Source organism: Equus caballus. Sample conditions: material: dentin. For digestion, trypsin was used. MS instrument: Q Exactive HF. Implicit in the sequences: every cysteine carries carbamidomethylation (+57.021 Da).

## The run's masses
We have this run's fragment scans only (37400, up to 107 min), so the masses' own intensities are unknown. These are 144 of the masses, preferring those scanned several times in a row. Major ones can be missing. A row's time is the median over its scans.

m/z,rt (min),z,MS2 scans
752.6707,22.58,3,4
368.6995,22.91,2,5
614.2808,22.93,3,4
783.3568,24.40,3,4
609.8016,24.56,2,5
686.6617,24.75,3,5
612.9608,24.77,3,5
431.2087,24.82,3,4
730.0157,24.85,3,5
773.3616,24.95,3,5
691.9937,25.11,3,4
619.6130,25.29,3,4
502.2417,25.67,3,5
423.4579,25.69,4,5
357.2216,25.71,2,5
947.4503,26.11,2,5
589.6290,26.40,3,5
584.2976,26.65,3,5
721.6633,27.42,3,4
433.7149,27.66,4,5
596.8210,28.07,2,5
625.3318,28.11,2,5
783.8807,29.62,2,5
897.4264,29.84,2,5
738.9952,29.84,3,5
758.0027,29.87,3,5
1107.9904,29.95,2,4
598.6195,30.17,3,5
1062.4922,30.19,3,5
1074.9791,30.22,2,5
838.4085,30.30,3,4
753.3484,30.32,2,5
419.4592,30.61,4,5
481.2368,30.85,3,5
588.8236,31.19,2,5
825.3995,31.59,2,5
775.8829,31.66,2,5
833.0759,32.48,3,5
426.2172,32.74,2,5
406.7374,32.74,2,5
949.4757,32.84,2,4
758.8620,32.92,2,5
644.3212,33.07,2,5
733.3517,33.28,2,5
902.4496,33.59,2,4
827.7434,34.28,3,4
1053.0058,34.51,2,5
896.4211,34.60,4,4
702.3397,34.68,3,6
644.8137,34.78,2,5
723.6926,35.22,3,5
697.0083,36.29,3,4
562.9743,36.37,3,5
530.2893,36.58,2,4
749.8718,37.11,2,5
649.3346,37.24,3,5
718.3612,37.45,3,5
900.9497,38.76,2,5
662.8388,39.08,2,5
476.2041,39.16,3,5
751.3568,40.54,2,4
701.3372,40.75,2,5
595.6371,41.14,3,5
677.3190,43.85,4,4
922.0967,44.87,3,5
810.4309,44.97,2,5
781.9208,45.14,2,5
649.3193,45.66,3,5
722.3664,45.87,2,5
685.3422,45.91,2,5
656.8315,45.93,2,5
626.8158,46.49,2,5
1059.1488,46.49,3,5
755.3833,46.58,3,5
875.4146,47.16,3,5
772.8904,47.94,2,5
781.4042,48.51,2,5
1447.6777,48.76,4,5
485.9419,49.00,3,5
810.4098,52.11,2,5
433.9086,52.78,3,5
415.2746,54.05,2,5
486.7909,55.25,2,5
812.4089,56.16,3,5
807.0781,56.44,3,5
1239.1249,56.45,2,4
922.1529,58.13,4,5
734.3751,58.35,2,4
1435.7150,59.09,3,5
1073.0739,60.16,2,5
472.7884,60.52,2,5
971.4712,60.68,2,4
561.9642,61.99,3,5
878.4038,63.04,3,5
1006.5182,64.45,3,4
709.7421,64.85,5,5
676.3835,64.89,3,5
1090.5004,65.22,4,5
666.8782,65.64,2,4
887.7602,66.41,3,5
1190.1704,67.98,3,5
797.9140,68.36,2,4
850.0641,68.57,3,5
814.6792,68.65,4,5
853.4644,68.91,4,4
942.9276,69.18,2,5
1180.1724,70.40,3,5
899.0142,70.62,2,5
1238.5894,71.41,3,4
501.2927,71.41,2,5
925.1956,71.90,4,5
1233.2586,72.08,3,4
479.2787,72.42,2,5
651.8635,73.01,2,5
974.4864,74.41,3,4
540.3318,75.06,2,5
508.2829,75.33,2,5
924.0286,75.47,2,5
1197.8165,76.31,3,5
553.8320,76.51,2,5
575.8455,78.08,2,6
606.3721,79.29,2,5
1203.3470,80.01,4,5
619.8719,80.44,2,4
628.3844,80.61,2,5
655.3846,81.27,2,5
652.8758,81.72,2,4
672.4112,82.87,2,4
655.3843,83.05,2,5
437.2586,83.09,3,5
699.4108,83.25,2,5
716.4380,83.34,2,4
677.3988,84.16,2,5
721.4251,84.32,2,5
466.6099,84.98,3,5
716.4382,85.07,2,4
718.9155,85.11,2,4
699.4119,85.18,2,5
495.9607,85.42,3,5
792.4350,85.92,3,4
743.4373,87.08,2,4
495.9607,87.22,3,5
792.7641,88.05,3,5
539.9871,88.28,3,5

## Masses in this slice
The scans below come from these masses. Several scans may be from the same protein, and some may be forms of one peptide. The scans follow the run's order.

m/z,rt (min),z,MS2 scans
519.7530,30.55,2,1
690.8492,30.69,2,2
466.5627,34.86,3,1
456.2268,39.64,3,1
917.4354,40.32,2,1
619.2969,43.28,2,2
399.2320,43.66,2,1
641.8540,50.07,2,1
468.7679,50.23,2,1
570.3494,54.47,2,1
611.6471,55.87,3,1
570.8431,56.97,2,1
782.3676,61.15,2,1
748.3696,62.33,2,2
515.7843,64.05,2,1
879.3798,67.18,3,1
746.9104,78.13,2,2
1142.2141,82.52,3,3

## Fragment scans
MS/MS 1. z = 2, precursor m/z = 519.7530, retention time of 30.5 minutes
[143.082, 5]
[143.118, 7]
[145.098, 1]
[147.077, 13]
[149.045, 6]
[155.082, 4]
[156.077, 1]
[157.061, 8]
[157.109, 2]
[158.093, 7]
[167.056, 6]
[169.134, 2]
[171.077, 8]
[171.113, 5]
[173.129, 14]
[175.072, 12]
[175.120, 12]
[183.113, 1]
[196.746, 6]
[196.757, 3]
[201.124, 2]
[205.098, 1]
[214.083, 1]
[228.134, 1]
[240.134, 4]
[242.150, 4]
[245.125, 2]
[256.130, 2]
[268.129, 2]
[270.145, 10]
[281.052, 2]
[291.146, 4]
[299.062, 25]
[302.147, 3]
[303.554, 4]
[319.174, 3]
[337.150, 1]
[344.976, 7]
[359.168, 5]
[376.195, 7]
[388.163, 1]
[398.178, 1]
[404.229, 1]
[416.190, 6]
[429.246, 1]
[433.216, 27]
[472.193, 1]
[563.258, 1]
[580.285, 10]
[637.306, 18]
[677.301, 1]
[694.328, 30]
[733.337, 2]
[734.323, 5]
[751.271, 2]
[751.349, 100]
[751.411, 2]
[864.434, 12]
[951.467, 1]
Annotated peaks: 175.120 -> y1 | 319.174 -> y3 | 376.195 -> y4 | 433.216 -> y5 | 580.285 -> y6 | 637.306 -> y7 | 694.328 -> y8 | 751.349 -> y9 | 864.434 -> y10 | 951.467 -> y11 | 175.072 -> b2 | 157.109 -> y1-H2O | 158.093 -> y1-NH3 | 245.125 -> y2-NH3 | 302.147 -> y3-NH3 | 359.168 -> y4-NH3 | 416.190 -> y5-NH3 | 563.258 -> y6-NH3 | 677.301 -> y8-NH3 | 733.337 -> y9-H2O | 734.323 -> y9-NH3 | 157.061 -> b2-H2O | 270.145 -> b3-H2O | 147.077 -> a2 | 143.118 -> internal LG-CO | 171.113 -> internal LG | 173.129 -> internal SL-CO | 183.113 -> internal SL-H2O | 201.124 -> internal SL | 205.098 -> internal GF | 228.134 -> internal LGG
ID: SSLGGGFGGGSR - 99%

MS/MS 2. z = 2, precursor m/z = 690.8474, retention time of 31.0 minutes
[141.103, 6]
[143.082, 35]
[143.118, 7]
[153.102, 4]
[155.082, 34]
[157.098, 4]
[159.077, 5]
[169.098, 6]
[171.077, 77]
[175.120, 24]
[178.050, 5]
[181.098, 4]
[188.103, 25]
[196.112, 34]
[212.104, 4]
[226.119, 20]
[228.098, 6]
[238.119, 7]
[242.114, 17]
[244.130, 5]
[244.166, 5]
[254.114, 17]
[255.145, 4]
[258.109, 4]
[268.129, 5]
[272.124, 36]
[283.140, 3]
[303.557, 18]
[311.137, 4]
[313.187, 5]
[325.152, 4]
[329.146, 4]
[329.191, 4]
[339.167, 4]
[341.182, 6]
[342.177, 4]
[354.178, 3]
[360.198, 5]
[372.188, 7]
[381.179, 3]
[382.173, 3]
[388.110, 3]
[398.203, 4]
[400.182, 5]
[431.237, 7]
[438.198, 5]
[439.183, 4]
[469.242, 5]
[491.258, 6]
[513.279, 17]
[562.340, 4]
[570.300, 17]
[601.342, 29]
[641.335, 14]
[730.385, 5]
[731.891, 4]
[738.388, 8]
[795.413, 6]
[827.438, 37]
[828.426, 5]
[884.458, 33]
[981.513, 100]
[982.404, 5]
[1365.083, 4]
Annotated peaks: 175.120 -> y1 | 329.191 -> y3 | 884.458 -> y10 | 981.513 -> y11 | 491.258 -> y11(2+) | 143.082 -> b2 | 272.124 -> b3 | 329.146 -> b4 | 400.182 -> b5 | 738.388 -> b9 | 795.413 -> y9-H2O | 398.203 -> y9-H2O(2+) | 254.114 -> b3-H2O | 311.137 -> b4-H2O | 382.173 -> b5-H2O | 244.130 -> a3 | 372.188 -> a5 | 212.104 -> internal GPG | 226.119 -> internal GAP | 258.109 -> internal AEG | 313.187 -> internal AIGA
ID: AAEGAPAIGAGEGPGR - 99%

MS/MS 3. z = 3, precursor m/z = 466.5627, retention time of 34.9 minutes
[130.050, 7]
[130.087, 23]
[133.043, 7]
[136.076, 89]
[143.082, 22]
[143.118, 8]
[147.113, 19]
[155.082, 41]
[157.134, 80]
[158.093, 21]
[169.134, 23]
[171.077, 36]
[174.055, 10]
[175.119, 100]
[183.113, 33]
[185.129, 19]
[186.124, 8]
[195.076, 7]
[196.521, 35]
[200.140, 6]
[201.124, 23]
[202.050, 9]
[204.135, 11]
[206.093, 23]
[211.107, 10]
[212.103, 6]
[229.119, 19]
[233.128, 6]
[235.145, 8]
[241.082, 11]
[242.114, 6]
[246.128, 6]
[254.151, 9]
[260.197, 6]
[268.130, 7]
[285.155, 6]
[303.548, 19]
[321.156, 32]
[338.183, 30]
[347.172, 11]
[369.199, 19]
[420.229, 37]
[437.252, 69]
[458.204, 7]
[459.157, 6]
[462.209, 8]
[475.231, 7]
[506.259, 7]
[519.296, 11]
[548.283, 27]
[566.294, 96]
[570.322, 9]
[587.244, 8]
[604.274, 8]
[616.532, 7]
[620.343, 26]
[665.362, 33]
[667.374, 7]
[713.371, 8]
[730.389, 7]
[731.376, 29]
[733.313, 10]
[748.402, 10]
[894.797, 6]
Annotated peaks: 175.119 -> y1 | 338.183 -> y2 | 437.252 -> y3 | 566.294 -> y4 | 665.362 -> y5 | 347.172 -> b2 | 475.231 -> b3 | 604.274 -> b4 | 733.313 -> b5 | 158.093 -> y1-NH3 | 321.156 -> y2-NH3 | 420.229 -> y3-NH3 | 548.283 -> y4-H2O | 458.204 -> b3-NH3 | 587.244 -> b4-NH3 | 201.124 -> internal EV-CO | 211.107 -> internal EV-H2O | 229.119 -> internal EV | 136.076 -> Y immonium
ID: KW[Dioxidation]QEEVEVYR - 85%

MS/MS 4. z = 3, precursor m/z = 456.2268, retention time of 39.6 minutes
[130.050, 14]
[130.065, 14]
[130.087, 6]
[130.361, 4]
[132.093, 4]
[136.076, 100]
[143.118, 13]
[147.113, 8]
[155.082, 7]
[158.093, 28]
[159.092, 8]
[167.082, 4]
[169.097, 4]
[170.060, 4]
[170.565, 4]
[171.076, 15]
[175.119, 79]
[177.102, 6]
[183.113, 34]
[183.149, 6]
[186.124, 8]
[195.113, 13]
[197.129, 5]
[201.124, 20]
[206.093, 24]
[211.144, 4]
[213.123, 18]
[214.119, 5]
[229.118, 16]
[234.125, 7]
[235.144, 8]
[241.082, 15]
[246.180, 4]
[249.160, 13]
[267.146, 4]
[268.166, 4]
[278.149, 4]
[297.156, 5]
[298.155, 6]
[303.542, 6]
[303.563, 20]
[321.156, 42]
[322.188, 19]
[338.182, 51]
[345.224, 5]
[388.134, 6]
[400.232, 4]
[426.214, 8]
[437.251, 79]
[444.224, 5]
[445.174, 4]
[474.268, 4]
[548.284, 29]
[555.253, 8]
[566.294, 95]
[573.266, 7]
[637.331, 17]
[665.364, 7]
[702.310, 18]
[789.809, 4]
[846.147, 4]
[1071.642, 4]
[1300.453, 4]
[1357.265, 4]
Against scan 3, this peptide measures about 31.01 Da lighter. Shared peaks include scan 3's y1, y2, y3, y4 and y5. Moved by the same mass: that scan's b3 to 444.224, b4 to 573.266, b5 to 702.310.
Annotated peaks: 175.119 -> y1 | 338.182 -> y2 | 437.251 -> y3 | 566.294 -> y4 | 665.364 -> y5 | 158.093 -> b2(2+) | 444.224 -> b3 | 573.266 -> b4 | 702.310 -> b5 | 321.156 -> y2-NH3 | 548.284 -> y4-H2O | 298.155 -> b2-NH3 | 426.214 -> b3-H2O | 555.253 -> b4-H2O | 201.124 -> internal EV-CO | 229.118 -> internal EV | 388.134 -> internal Q[Deamidated]EE | 445.174 -> internal WQ[Deamidated]E | 136.076 -> Y immonium | 159.092 -> W immonium
ID: KWQ[Deamidated]EEVEVYR - 85%

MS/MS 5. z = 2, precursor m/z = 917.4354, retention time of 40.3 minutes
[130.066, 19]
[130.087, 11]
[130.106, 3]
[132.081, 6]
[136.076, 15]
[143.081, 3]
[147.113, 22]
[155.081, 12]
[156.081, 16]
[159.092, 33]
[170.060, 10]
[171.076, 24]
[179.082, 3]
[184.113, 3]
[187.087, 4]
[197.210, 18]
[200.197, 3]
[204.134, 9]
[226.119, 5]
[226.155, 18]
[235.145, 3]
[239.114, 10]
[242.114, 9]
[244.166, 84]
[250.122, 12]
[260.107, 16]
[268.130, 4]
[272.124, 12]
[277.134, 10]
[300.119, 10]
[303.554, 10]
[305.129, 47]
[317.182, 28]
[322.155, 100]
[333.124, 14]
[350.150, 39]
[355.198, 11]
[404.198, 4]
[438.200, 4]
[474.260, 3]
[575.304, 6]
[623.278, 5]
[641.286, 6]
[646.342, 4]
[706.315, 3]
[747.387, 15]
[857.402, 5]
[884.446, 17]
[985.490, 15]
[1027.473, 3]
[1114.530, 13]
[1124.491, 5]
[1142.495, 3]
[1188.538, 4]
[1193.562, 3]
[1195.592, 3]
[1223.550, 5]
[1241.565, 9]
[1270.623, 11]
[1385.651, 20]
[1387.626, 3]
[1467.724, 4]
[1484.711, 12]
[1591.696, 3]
Annotated peaks: 147.113 -> y1 | 244.166 -> y2 | 474.260 -> y4 | 575.304 -> y5 | 646.342 -> y6 | 747.387 -> y7 | 884.446 -> y8 | 985.490 -> y9 | 1114.530 -> y10 | 1270.623 -> y12 | 1385.651 -> y13 | 1484.711 -> y14 | 350.150 -> b2 | 1188.538 -> b10 | 130.087 -> y1-NH3 | 226.155 -> y2-H2O | 355.198 -> y3-H2O | 1195.592 -> y11-H2O | 1241.565 -> b11-H2O | 322.155 -> a2 | 239.114 -> internal TH | 272.124 -> internal VDG | 136.076 -> Y immonium | 159.092 -> W immonium
ID: WYVDGVETHTATTEPK - 99%

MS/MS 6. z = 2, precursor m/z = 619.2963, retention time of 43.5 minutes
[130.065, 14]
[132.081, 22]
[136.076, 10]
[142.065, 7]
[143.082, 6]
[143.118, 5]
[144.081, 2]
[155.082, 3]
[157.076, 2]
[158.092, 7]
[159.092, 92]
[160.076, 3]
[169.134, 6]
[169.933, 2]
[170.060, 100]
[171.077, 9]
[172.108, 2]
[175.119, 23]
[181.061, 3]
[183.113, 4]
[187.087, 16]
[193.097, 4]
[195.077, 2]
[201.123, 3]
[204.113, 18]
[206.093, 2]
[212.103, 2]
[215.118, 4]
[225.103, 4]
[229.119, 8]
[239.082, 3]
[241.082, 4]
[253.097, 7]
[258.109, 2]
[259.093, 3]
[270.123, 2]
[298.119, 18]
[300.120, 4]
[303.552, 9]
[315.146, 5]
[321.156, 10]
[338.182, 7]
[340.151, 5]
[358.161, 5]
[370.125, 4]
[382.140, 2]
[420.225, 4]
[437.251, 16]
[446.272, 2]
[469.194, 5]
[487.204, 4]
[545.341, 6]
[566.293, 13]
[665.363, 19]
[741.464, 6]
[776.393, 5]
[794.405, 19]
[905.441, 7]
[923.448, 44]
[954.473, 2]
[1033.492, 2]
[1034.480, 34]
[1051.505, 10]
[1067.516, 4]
Compared with scan 4, the neutral mass is about 129.08 Da lighter. The peaks in common include scan 4's y1, y2, y3, y4 and y5. Shifted by that mass: that scan's b3 to 315.146 (b2 here).
Annotated peaks: 175.119 -> y1 | 338.182 -> y2 | 437.251 -> y3 | 566.293 -> y4 | 665.363 -> y5 | 794.405 -> y6 | 923.448 -> y7 | 1051.505 -> y8 | 315.146 -> b2 | 158.092 -> y1-NH3 | 321.156 -> y2-NH3 | 420.225 -> y3-NH3 | 776.393 -> y6-H2O | 905.441 -> y7-H2O | 1033.492 -> y8-H2O | 1034.480 -> y8-NH3 | 298.119 -> b2-NH3 | 201.123 -> internal EV-CO | 229.119 -> internal EV | 241.082 -> internal EE-H2O | 258.109 -> internal QE | 259.093 -> internal EE | 340.151 -> internal EEV-H2O | 358.161 -> internal EEV | 487.204 -> internal EEVE | 136.076 -> Y immonium | 159.092 -> W immonium
ID: WQEEVEVYR - 99%

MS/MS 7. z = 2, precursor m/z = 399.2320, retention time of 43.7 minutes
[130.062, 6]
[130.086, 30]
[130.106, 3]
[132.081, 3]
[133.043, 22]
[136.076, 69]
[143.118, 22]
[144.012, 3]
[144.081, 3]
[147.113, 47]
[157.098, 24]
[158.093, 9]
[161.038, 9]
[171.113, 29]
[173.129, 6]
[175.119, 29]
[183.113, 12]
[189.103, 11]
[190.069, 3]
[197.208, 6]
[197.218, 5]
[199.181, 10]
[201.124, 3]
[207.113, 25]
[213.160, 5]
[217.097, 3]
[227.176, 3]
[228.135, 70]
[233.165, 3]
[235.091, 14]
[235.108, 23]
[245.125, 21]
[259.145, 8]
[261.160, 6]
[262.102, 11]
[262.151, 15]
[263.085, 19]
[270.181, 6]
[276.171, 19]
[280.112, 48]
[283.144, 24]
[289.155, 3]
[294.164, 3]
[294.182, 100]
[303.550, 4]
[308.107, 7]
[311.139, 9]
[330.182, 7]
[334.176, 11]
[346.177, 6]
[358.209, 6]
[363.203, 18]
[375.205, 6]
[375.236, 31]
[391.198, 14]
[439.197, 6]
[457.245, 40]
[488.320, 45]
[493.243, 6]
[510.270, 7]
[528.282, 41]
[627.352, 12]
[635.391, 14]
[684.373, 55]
Annotated peaks: 147.113 -> y1 | 294.182 -> y2 | 457.245 -> y3 | 528.282 -> y4 | 627.352 -> y5 | 684.373 -> y6 | 171.113 -> b2 | 270.181 -> b3 | 130.086 -> y1-NH3 | 276.171 -> y2-H2O | 510.270 -> y4-H2O | 334.176 -> y6-NH3(2+) | 143.118 -> a2 | 157.098 -> internal GV | 207.113 -> internal AY-CO | 228.135 -> internal GVA | 235.108 -> internal AY | 283.144 -> internal YF-CO | 311.139 -> internal YF | 391.198 -> internal GVAY | 136.076 -> Y immonium
ID: LGVAYFK - 99%

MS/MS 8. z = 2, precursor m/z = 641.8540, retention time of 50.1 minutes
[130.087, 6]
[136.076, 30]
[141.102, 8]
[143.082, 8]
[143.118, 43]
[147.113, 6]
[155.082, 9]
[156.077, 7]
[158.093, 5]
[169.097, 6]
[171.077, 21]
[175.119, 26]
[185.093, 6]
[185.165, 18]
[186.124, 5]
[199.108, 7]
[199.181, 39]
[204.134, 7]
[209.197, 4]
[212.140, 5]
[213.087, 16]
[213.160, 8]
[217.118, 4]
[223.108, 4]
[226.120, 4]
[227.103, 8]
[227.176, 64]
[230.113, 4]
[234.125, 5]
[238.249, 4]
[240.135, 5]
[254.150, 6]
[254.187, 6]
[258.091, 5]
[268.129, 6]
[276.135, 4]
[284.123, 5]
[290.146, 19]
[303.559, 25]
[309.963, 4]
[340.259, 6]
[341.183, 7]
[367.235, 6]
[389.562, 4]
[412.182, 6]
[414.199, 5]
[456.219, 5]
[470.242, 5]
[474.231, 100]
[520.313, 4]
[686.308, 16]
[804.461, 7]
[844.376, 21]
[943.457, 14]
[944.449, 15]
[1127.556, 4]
Annotated peaks: 175.119 -> y1 | 290.146 -> y2 | 474.231 -> y4 | 686.308 -> y6 | 844.376 -> y8 | 943.457 -> y9 | 227.176 -> b2 | 340.259 -> b3 | 158.093 -> y1-NH3 | 456.219 -> y4-H2O | 199.181 -> a2 | 141.102 -> internal AP-CO | 169.097 -> internal AP | 185.093 -> internal PS | 185.165 -> internal IV-CO | 213.087 -> internal PD | 213.160 -> internal IV | 284.123 -> internal APD
ID: LLIVSAPDPSN[Deamidated]R - 98%

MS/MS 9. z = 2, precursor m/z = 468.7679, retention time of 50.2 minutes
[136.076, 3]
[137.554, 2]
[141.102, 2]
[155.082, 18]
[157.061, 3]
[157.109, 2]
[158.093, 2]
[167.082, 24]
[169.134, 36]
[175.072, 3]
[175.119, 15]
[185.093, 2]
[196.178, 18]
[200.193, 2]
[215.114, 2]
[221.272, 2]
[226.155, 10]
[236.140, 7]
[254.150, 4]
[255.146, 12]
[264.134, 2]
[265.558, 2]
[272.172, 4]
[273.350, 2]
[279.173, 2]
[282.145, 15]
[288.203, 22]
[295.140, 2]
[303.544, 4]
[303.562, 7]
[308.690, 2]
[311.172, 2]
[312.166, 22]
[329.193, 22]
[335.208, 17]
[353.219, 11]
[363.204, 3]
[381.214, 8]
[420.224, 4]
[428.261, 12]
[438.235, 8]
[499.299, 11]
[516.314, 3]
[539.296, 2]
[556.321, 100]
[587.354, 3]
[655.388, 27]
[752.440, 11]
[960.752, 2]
Annotated peaks: 175.119 -> y1 | 329.193 -> y3 | 499.299 -> y5 | 556.321 -> y6 | 381.214 -> b4 | 438.235 -> b5 | 157.109 -> y1-H2O | 158.093 -> y1-NH3 | 215.114 -> y2-NH3 | 312.166 -> y3-NH3 | 539.296 -> y6-NH3 | 363.204 -> b4-H2O | 420.224 -> b5-H2O | 169.134 -> a2 | 353.219 -> a4 | 155.082 -> internal PG | 167.082 -> internal PS-H2O | 185.093 -> internal PS | 264.134 -> internal PSP-H2O | 282.145 -> internal PSP
ID: VPSPGLGPGR - 85%

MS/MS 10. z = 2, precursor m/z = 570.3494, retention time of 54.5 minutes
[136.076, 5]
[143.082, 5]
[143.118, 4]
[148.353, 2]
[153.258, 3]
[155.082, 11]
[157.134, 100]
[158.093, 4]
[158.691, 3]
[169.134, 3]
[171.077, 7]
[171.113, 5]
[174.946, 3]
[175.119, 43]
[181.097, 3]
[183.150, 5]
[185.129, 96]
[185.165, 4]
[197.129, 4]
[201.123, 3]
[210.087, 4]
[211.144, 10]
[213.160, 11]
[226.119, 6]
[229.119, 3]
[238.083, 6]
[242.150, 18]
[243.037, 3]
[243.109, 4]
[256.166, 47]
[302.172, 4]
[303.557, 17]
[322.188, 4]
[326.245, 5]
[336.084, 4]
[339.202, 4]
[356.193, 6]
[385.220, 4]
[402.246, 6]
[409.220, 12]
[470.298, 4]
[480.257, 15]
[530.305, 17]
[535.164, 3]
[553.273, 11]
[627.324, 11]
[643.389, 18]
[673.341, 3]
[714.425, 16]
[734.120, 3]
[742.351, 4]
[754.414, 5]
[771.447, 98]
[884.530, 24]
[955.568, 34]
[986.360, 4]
Annotated peaks: 175.119 -> y1 | 402.246 -> y3 | 530.305 -> y4 | 643.389 -> y5 | 714.425 -> y6 | 771.447 -> y7 | 884.530 -> y8 | 955.568 -> y9 | 185.129 -> b2 | 256.166 -> b3 | 158.093 -> y1-NH3 | 385.220 -> y3-NH3 | 754.414 -> y7-NH3 | 157.134 -> a2 | 143.118 -> internal LG-CO | 171.113 -> internal LG | 242.150 -> internal LQ | 243.109 -> internal QN | 356.193 -> internal LQN
ID: ALALGALQNIR - 99%

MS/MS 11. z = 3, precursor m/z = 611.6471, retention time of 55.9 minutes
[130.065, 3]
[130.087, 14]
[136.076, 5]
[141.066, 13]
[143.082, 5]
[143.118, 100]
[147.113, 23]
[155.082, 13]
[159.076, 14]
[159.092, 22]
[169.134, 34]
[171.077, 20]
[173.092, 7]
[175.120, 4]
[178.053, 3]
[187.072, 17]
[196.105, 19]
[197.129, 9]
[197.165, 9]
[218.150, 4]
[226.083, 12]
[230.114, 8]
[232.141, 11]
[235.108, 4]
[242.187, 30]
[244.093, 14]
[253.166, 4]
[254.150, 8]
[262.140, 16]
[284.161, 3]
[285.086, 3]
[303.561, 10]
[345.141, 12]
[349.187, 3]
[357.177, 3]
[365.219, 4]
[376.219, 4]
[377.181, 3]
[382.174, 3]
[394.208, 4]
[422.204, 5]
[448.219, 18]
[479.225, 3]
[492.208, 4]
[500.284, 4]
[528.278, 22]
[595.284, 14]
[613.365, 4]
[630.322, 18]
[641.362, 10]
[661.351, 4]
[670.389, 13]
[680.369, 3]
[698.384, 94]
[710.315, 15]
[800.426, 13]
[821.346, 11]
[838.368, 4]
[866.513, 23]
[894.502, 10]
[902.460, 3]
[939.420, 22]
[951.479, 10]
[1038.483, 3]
Annotated peaks: 147.113 -> y1 | 262.140 -> y2 | 448.219 -> y3 | 595.284 -> y4 | 710.315 -> y5 | 838.368 -> y6 | 939.420 -> y7 | 1038.483 -> y8 | 528.278 -> b4 | 641.362 -> b5 | 698.384 -> b6 | 894.502 -> b8 | 130.087 -> y1-NH3 | 821.346 -> y6-NH3 | 253.166 -> b2-NH3 | 680.369 -> b6-H2O | 500.284 -> a4 | 613.365 -> a5 | 670.389 -> a6 | 866.513 -> a8 | 254.150 -> internal GPV | 345.141 -> internal TQD | 492.208 -> internal TQDF | 159.092 -> W immonium
ID: LREQ[Deamidated]LGPVTQDFWDK - 95%

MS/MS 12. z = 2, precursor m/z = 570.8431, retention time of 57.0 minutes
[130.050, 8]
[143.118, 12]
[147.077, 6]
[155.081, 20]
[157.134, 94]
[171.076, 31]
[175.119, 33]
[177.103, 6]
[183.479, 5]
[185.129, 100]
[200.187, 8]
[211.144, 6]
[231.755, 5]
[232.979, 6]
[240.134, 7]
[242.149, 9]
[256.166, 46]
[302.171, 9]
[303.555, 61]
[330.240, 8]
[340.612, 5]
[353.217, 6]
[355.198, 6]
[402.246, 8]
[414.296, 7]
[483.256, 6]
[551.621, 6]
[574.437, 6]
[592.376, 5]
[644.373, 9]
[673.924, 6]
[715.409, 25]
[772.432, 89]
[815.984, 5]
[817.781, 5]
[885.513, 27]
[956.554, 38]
Relative to scan 10, this peptide measures about 0.99 Da heavier. Recurring here: that scan's b2, b3, y1 and y3. Shifted by that mass: scan 10's y5 to 644.373, y6 to 715.409, y7 to 772.432, y8 to 885.513, y9 to 956.554.
Annotated peaks: 175.119 -> y1 | 402.246 -> y3 | 644.373 -> y5 | 715.409 -> y6 | 772.432 -> y7 | 885.513 -> y8 | 956.554 -> y9 | 185.129 -> b2 | 256.166 -> b3 | 157.134 -> a2 | 242.149 -> internal ALG
ID: ALALGALQ[Deamidated]NIR - 95%

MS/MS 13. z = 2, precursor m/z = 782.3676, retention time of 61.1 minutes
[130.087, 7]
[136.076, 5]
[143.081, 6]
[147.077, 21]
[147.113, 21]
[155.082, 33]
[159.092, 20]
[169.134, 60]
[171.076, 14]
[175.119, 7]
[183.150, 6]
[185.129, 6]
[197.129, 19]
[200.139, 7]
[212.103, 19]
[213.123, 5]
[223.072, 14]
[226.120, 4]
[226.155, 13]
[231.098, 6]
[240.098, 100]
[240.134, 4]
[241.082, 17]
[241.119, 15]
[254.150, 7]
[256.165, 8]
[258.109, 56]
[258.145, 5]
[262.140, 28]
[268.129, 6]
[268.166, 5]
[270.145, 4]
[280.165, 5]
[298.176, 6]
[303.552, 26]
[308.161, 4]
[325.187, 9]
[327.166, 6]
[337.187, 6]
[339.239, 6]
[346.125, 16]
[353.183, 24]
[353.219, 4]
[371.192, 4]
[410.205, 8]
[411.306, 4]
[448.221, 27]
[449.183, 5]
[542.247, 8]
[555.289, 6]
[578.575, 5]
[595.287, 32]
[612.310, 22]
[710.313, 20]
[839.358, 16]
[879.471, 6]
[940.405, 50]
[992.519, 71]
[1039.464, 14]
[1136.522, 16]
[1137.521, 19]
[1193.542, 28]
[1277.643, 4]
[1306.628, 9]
Compared with scan 11, the neutral mass is about 269.20 Da lighter. The peaks in common include scan 11's y1, y2, y3, y4 and y5.
Annotated peaks: 147.113 -> y1 | 262.140 -> y2 | 448.221 -> y3 | 595.287 -> y4 | 710.313 -> y5 | 839.358 -> y6 | 940.405 -> y7 | 1039.464 -> y8 | 1136.522 -> y9 | 1193.542 -> y10 | 1306.628 -> y11 | 258.109 -> b2 | 371.192 -> b3 | 130.087 -> y1-NH3 | 240.098 -> b2-H2O | 241.082 -> b2-NH3 | 353.183 -> b3-H2O | 410.205 -> b4-H2O | 155.082 -> internal GP | 169.134 -> internal PV-CO | 197.129 -> internal PV | 231.098 -> internal TQ[Deamidated] | 254.150 -> internal GPV | 268.166 -> internal LGP | 280.165 -> internal PVT-H2O | 298.176 -> internal PVT | 346.125 -> internal TQ[Deamidated]D | 449.183 -> internal DFW | 542.247 -> internal PVTQ[Deamidated]D | 159.092 -> W immonium | 1137.521 -> y9 M+1
ID: EQLGPVTQ[Deamidated]DFWDK - 90%

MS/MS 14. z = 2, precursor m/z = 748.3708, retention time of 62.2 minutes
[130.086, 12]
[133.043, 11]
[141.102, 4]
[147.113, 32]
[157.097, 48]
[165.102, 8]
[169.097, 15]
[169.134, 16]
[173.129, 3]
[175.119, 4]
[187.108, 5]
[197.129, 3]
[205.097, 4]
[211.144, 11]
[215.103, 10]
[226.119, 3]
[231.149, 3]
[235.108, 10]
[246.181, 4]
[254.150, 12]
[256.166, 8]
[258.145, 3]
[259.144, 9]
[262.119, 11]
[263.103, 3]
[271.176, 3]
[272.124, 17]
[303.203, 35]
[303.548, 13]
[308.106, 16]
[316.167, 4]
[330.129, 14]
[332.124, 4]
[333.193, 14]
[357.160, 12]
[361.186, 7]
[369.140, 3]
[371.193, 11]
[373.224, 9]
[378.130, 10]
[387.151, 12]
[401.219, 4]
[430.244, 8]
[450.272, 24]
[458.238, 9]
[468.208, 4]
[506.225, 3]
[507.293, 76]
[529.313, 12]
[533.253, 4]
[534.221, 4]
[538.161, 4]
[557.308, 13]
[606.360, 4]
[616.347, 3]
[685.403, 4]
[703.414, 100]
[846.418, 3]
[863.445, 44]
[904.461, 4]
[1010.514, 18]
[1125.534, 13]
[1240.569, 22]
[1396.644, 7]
Annotated peaks: 147.113 -> y1 | 246.181 -> y2 | 303.203 -> y3 | 450.272 -> y4 | 507.293 -> y5 | 606.360 -> y6 | 703.414 -> y7 | 863.445 -> y8 | 1010.514 -> y9 | 1125.534 -> y10 | 1240.569 -> y11 | 157.097 -> b2 | 256.166 -> b3 | 371.193 -> b4 | 130.086 -> y1-NH3 | 846.418 -> y8-NH3 | 468.208 -> b5-H2O | 169.134 -> internal PV-CO | 187.108 -> internal VN[Deamidated]-CO | 197.129 -> internal PV | 205.097 -> internal GF | 215.103 -> internal VN[Deamidated] | 235.108 -> internal DF-CO | 254.150 -> internal PVG | 262.119 -> internal GFG | 263.103 -> internal DF | 272.124 -> internal GVN[Deamidated] | 308.106 -> internal FC | 330.129 -> internal VN[Deamidated]D | 357.160 -> internal CPV | 361.186 -> internal VGFG | 378.130 -> internal N[Deamidated]DF | 387.151 -> internal GVN[Deamidated]D | 401.219 -> internal PVGF | 458.238 -> internal PVGFG | 538.161 -> internal N[Deamidated]DFC | 557.308 -> internal PVGFGV | 133.043 -> C(cam) immonium
ID: VGVN[Deamidated]DFCPVGFGVK - 99%

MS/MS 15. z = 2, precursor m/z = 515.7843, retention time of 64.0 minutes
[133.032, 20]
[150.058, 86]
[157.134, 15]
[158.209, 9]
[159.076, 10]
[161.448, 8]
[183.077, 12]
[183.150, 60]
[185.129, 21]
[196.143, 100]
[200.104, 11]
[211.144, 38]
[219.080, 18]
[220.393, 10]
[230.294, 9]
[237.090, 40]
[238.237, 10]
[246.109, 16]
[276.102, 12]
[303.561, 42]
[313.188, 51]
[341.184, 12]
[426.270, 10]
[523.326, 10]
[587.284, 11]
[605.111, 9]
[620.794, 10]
Annotated peaks: 150.058 -> y1 | 237.090 -> y2 | 185.129 -> b2 | 313.188 -> b3 | 426.270 -> b4 | 523.326 -> b5 | 219.080 -> y2-H2O | 276.102 -> y3-H2O | 587.284 -> y6-H2O | 157.134 -> a2 | 159.076 -> internal TG | 183.150 -> internal LP-CO | 200.104 -> internal AQ | 211.144 -> internal LP | 246.109 -> internal TGS
ID: IAQLPLTGSM - 99%

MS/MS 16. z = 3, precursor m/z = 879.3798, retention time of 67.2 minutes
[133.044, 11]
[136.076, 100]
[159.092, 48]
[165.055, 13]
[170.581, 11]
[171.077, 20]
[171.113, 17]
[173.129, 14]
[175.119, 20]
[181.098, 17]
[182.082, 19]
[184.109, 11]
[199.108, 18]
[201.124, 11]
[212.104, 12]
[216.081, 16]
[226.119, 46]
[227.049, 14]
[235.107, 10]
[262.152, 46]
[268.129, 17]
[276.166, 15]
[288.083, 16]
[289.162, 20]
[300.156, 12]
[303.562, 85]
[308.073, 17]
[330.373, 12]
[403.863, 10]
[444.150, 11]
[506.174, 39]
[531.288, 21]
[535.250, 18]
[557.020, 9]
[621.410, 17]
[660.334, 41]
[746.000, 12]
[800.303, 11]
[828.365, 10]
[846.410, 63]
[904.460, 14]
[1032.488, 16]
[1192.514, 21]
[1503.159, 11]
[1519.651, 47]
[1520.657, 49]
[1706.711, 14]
Annotated peaks: 175.119 -> y1 | 289.162 -> y2 | 531.288 -> y4 | 660.334 -> y5 | 846.410 -> y6 | 1032.488 -> y7 | 1192.514 -> y8 | 1519.651 -> y11 | 308.073 -> b2 | 506.174 -> b4 | 800.303 -> b7-H2O | 133.044 -> a1 | 300.156 -> internal LGE | 159.092 -> W immonium | 1520.657 -> y11 M+1
ID: CM[Oxidation]PTPQSLGEPTECWWEEINR - 95%

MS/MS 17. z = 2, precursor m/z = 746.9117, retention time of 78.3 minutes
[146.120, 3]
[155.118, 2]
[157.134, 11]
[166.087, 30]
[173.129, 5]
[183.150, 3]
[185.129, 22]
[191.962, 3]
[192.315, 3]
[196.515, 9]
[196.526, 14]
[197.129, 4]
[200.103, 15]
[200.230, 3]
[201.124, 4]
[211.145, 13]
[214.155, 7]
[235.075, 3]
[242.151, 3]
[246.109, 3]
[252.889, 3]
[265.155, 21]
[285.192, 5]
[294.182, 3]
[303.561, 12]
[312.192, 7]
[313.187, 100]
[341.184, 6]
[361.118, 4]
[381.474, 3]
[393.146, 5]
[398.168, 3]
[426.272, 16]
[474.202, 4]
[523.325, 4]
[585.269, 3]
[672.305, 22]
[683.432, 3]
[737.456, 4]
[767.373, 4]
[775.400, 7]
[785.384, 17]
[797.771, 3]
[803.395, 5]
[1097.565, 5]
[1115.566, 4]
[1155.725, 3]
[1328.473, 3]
Against scan 15, the neutral mass is about 462.25 Da heavier. Shared peaks include scan 15's b2, b3, b4 and b5.
Annotated peaks: 166.087 -> y1 | 265.155 -> y2 | 185.129 -> b2 | 313.187 -> b3 | 426.272 -> b4 | 523.325 -> b5 | 737.456 -> b7 | 1097.565 -> b11-H2O | 157.134 -> a2 | 285.192 -> a3 | 173.129 -> internal SI-CO | 183.150 -> internal LP-CO | 200.103 -> internal AQ | 201.124 -> internal SI | 211.145 -> internal LP | 214.155 -> internal QL-CO | 235.075 -> internal SM[Oxidation] | 242.151 -> internal QL | 246.109 -> internal TGS | 294.182 -> internal PLT-H2O | 312.192 -> internal PLT | 393.146 -> internal TGSM[Oxidation]
ID: IAQLPLTGSM[Oxidation]SIVF - 98%

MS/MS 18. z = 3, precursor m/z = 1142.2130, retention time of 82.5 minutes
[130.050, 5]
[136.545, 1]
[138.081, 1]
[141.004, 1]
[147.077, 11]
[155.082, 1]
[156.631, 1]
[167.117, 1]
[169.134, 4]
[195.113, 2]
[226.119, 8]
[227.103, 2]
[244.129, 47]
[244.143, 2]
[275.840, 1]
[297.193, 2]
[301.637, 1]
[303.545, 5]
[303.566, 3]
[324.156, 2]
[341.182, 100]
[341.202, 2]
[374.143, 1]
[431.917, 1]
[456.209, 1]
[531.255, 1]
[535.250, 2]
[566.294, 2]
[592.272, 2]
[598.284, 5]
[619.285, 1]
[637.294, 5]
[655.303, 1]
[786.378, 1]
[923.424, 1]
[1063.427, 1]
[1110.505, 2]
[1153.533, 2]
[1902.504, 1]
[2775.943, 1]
Annotated peaks: no ion series assigned
ID: unknown

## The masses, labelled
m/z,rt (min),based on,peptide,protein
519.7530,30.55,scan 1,SSLGGGFGGGSR,"KRT9 of Homo sapiens (or a close relative), a contaminant"
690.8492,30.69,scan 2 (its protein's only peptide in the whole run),AAEGAPAIGAGEGPGR,Uncharacterized protein (A0A9L0S5X0) (rests on one peptide)
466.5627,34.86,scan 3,KW[Dioxidation]QEEVEVYR,APOA1
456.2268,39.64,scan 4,KWQ[Deamidated]EEVEVYR,APOA1
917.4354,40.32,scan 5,WYVDGVETHTATTEPK,IGHM
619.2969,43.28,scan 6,WQEEVEVYR,APOA1
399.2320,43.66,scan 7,LGVAYFK,SERPINF1
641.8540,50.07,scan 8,LLIVSAPDPSN[Deamidated]R,SRPX2
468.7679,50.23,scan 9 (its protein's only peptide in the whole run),VPSPGLGPGR,TOP3B (rests on one peptide)
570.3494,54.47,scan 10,ALALGALQNIR,COL12A1
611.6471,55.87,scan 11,LREQ[Deamidated]LGPVTQDFWDK,APOA1
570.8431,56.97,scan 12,ALALGALQ[Deamidated]NIR,COL12A1
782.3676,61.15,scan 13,EQLGPVTQ[Deamidated]DFWDK,APOA1
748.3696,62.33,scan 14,VGVN[Deamidated]DFCPVGFGVK,BGN
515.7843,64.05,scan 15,IAQLPLTGSM,SERPINF1
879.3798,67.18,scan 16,CM[Oxidation]PTPQSLGEPTECWWEEINR,DPT
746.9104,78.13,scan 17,IAQLPLTGSM[Oxidation]SIVF,SERPINF1
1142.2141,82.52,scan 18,unassigned,-

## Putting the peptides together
- Scans 3, 4, 6, 11 and 13: 4 peptides of Apolipoprotein A-I (APOA1, A0A9L0RR06). These scans cover residues 83-97 and 130-139 of its 251 residues.
- Scans 7, 15 and 17: 3 peptides of Serpin family F member 1 (SERPINF1, A0A9L0TIY3). These scans cover residues 217-223 and 272-285 of its 426 residues.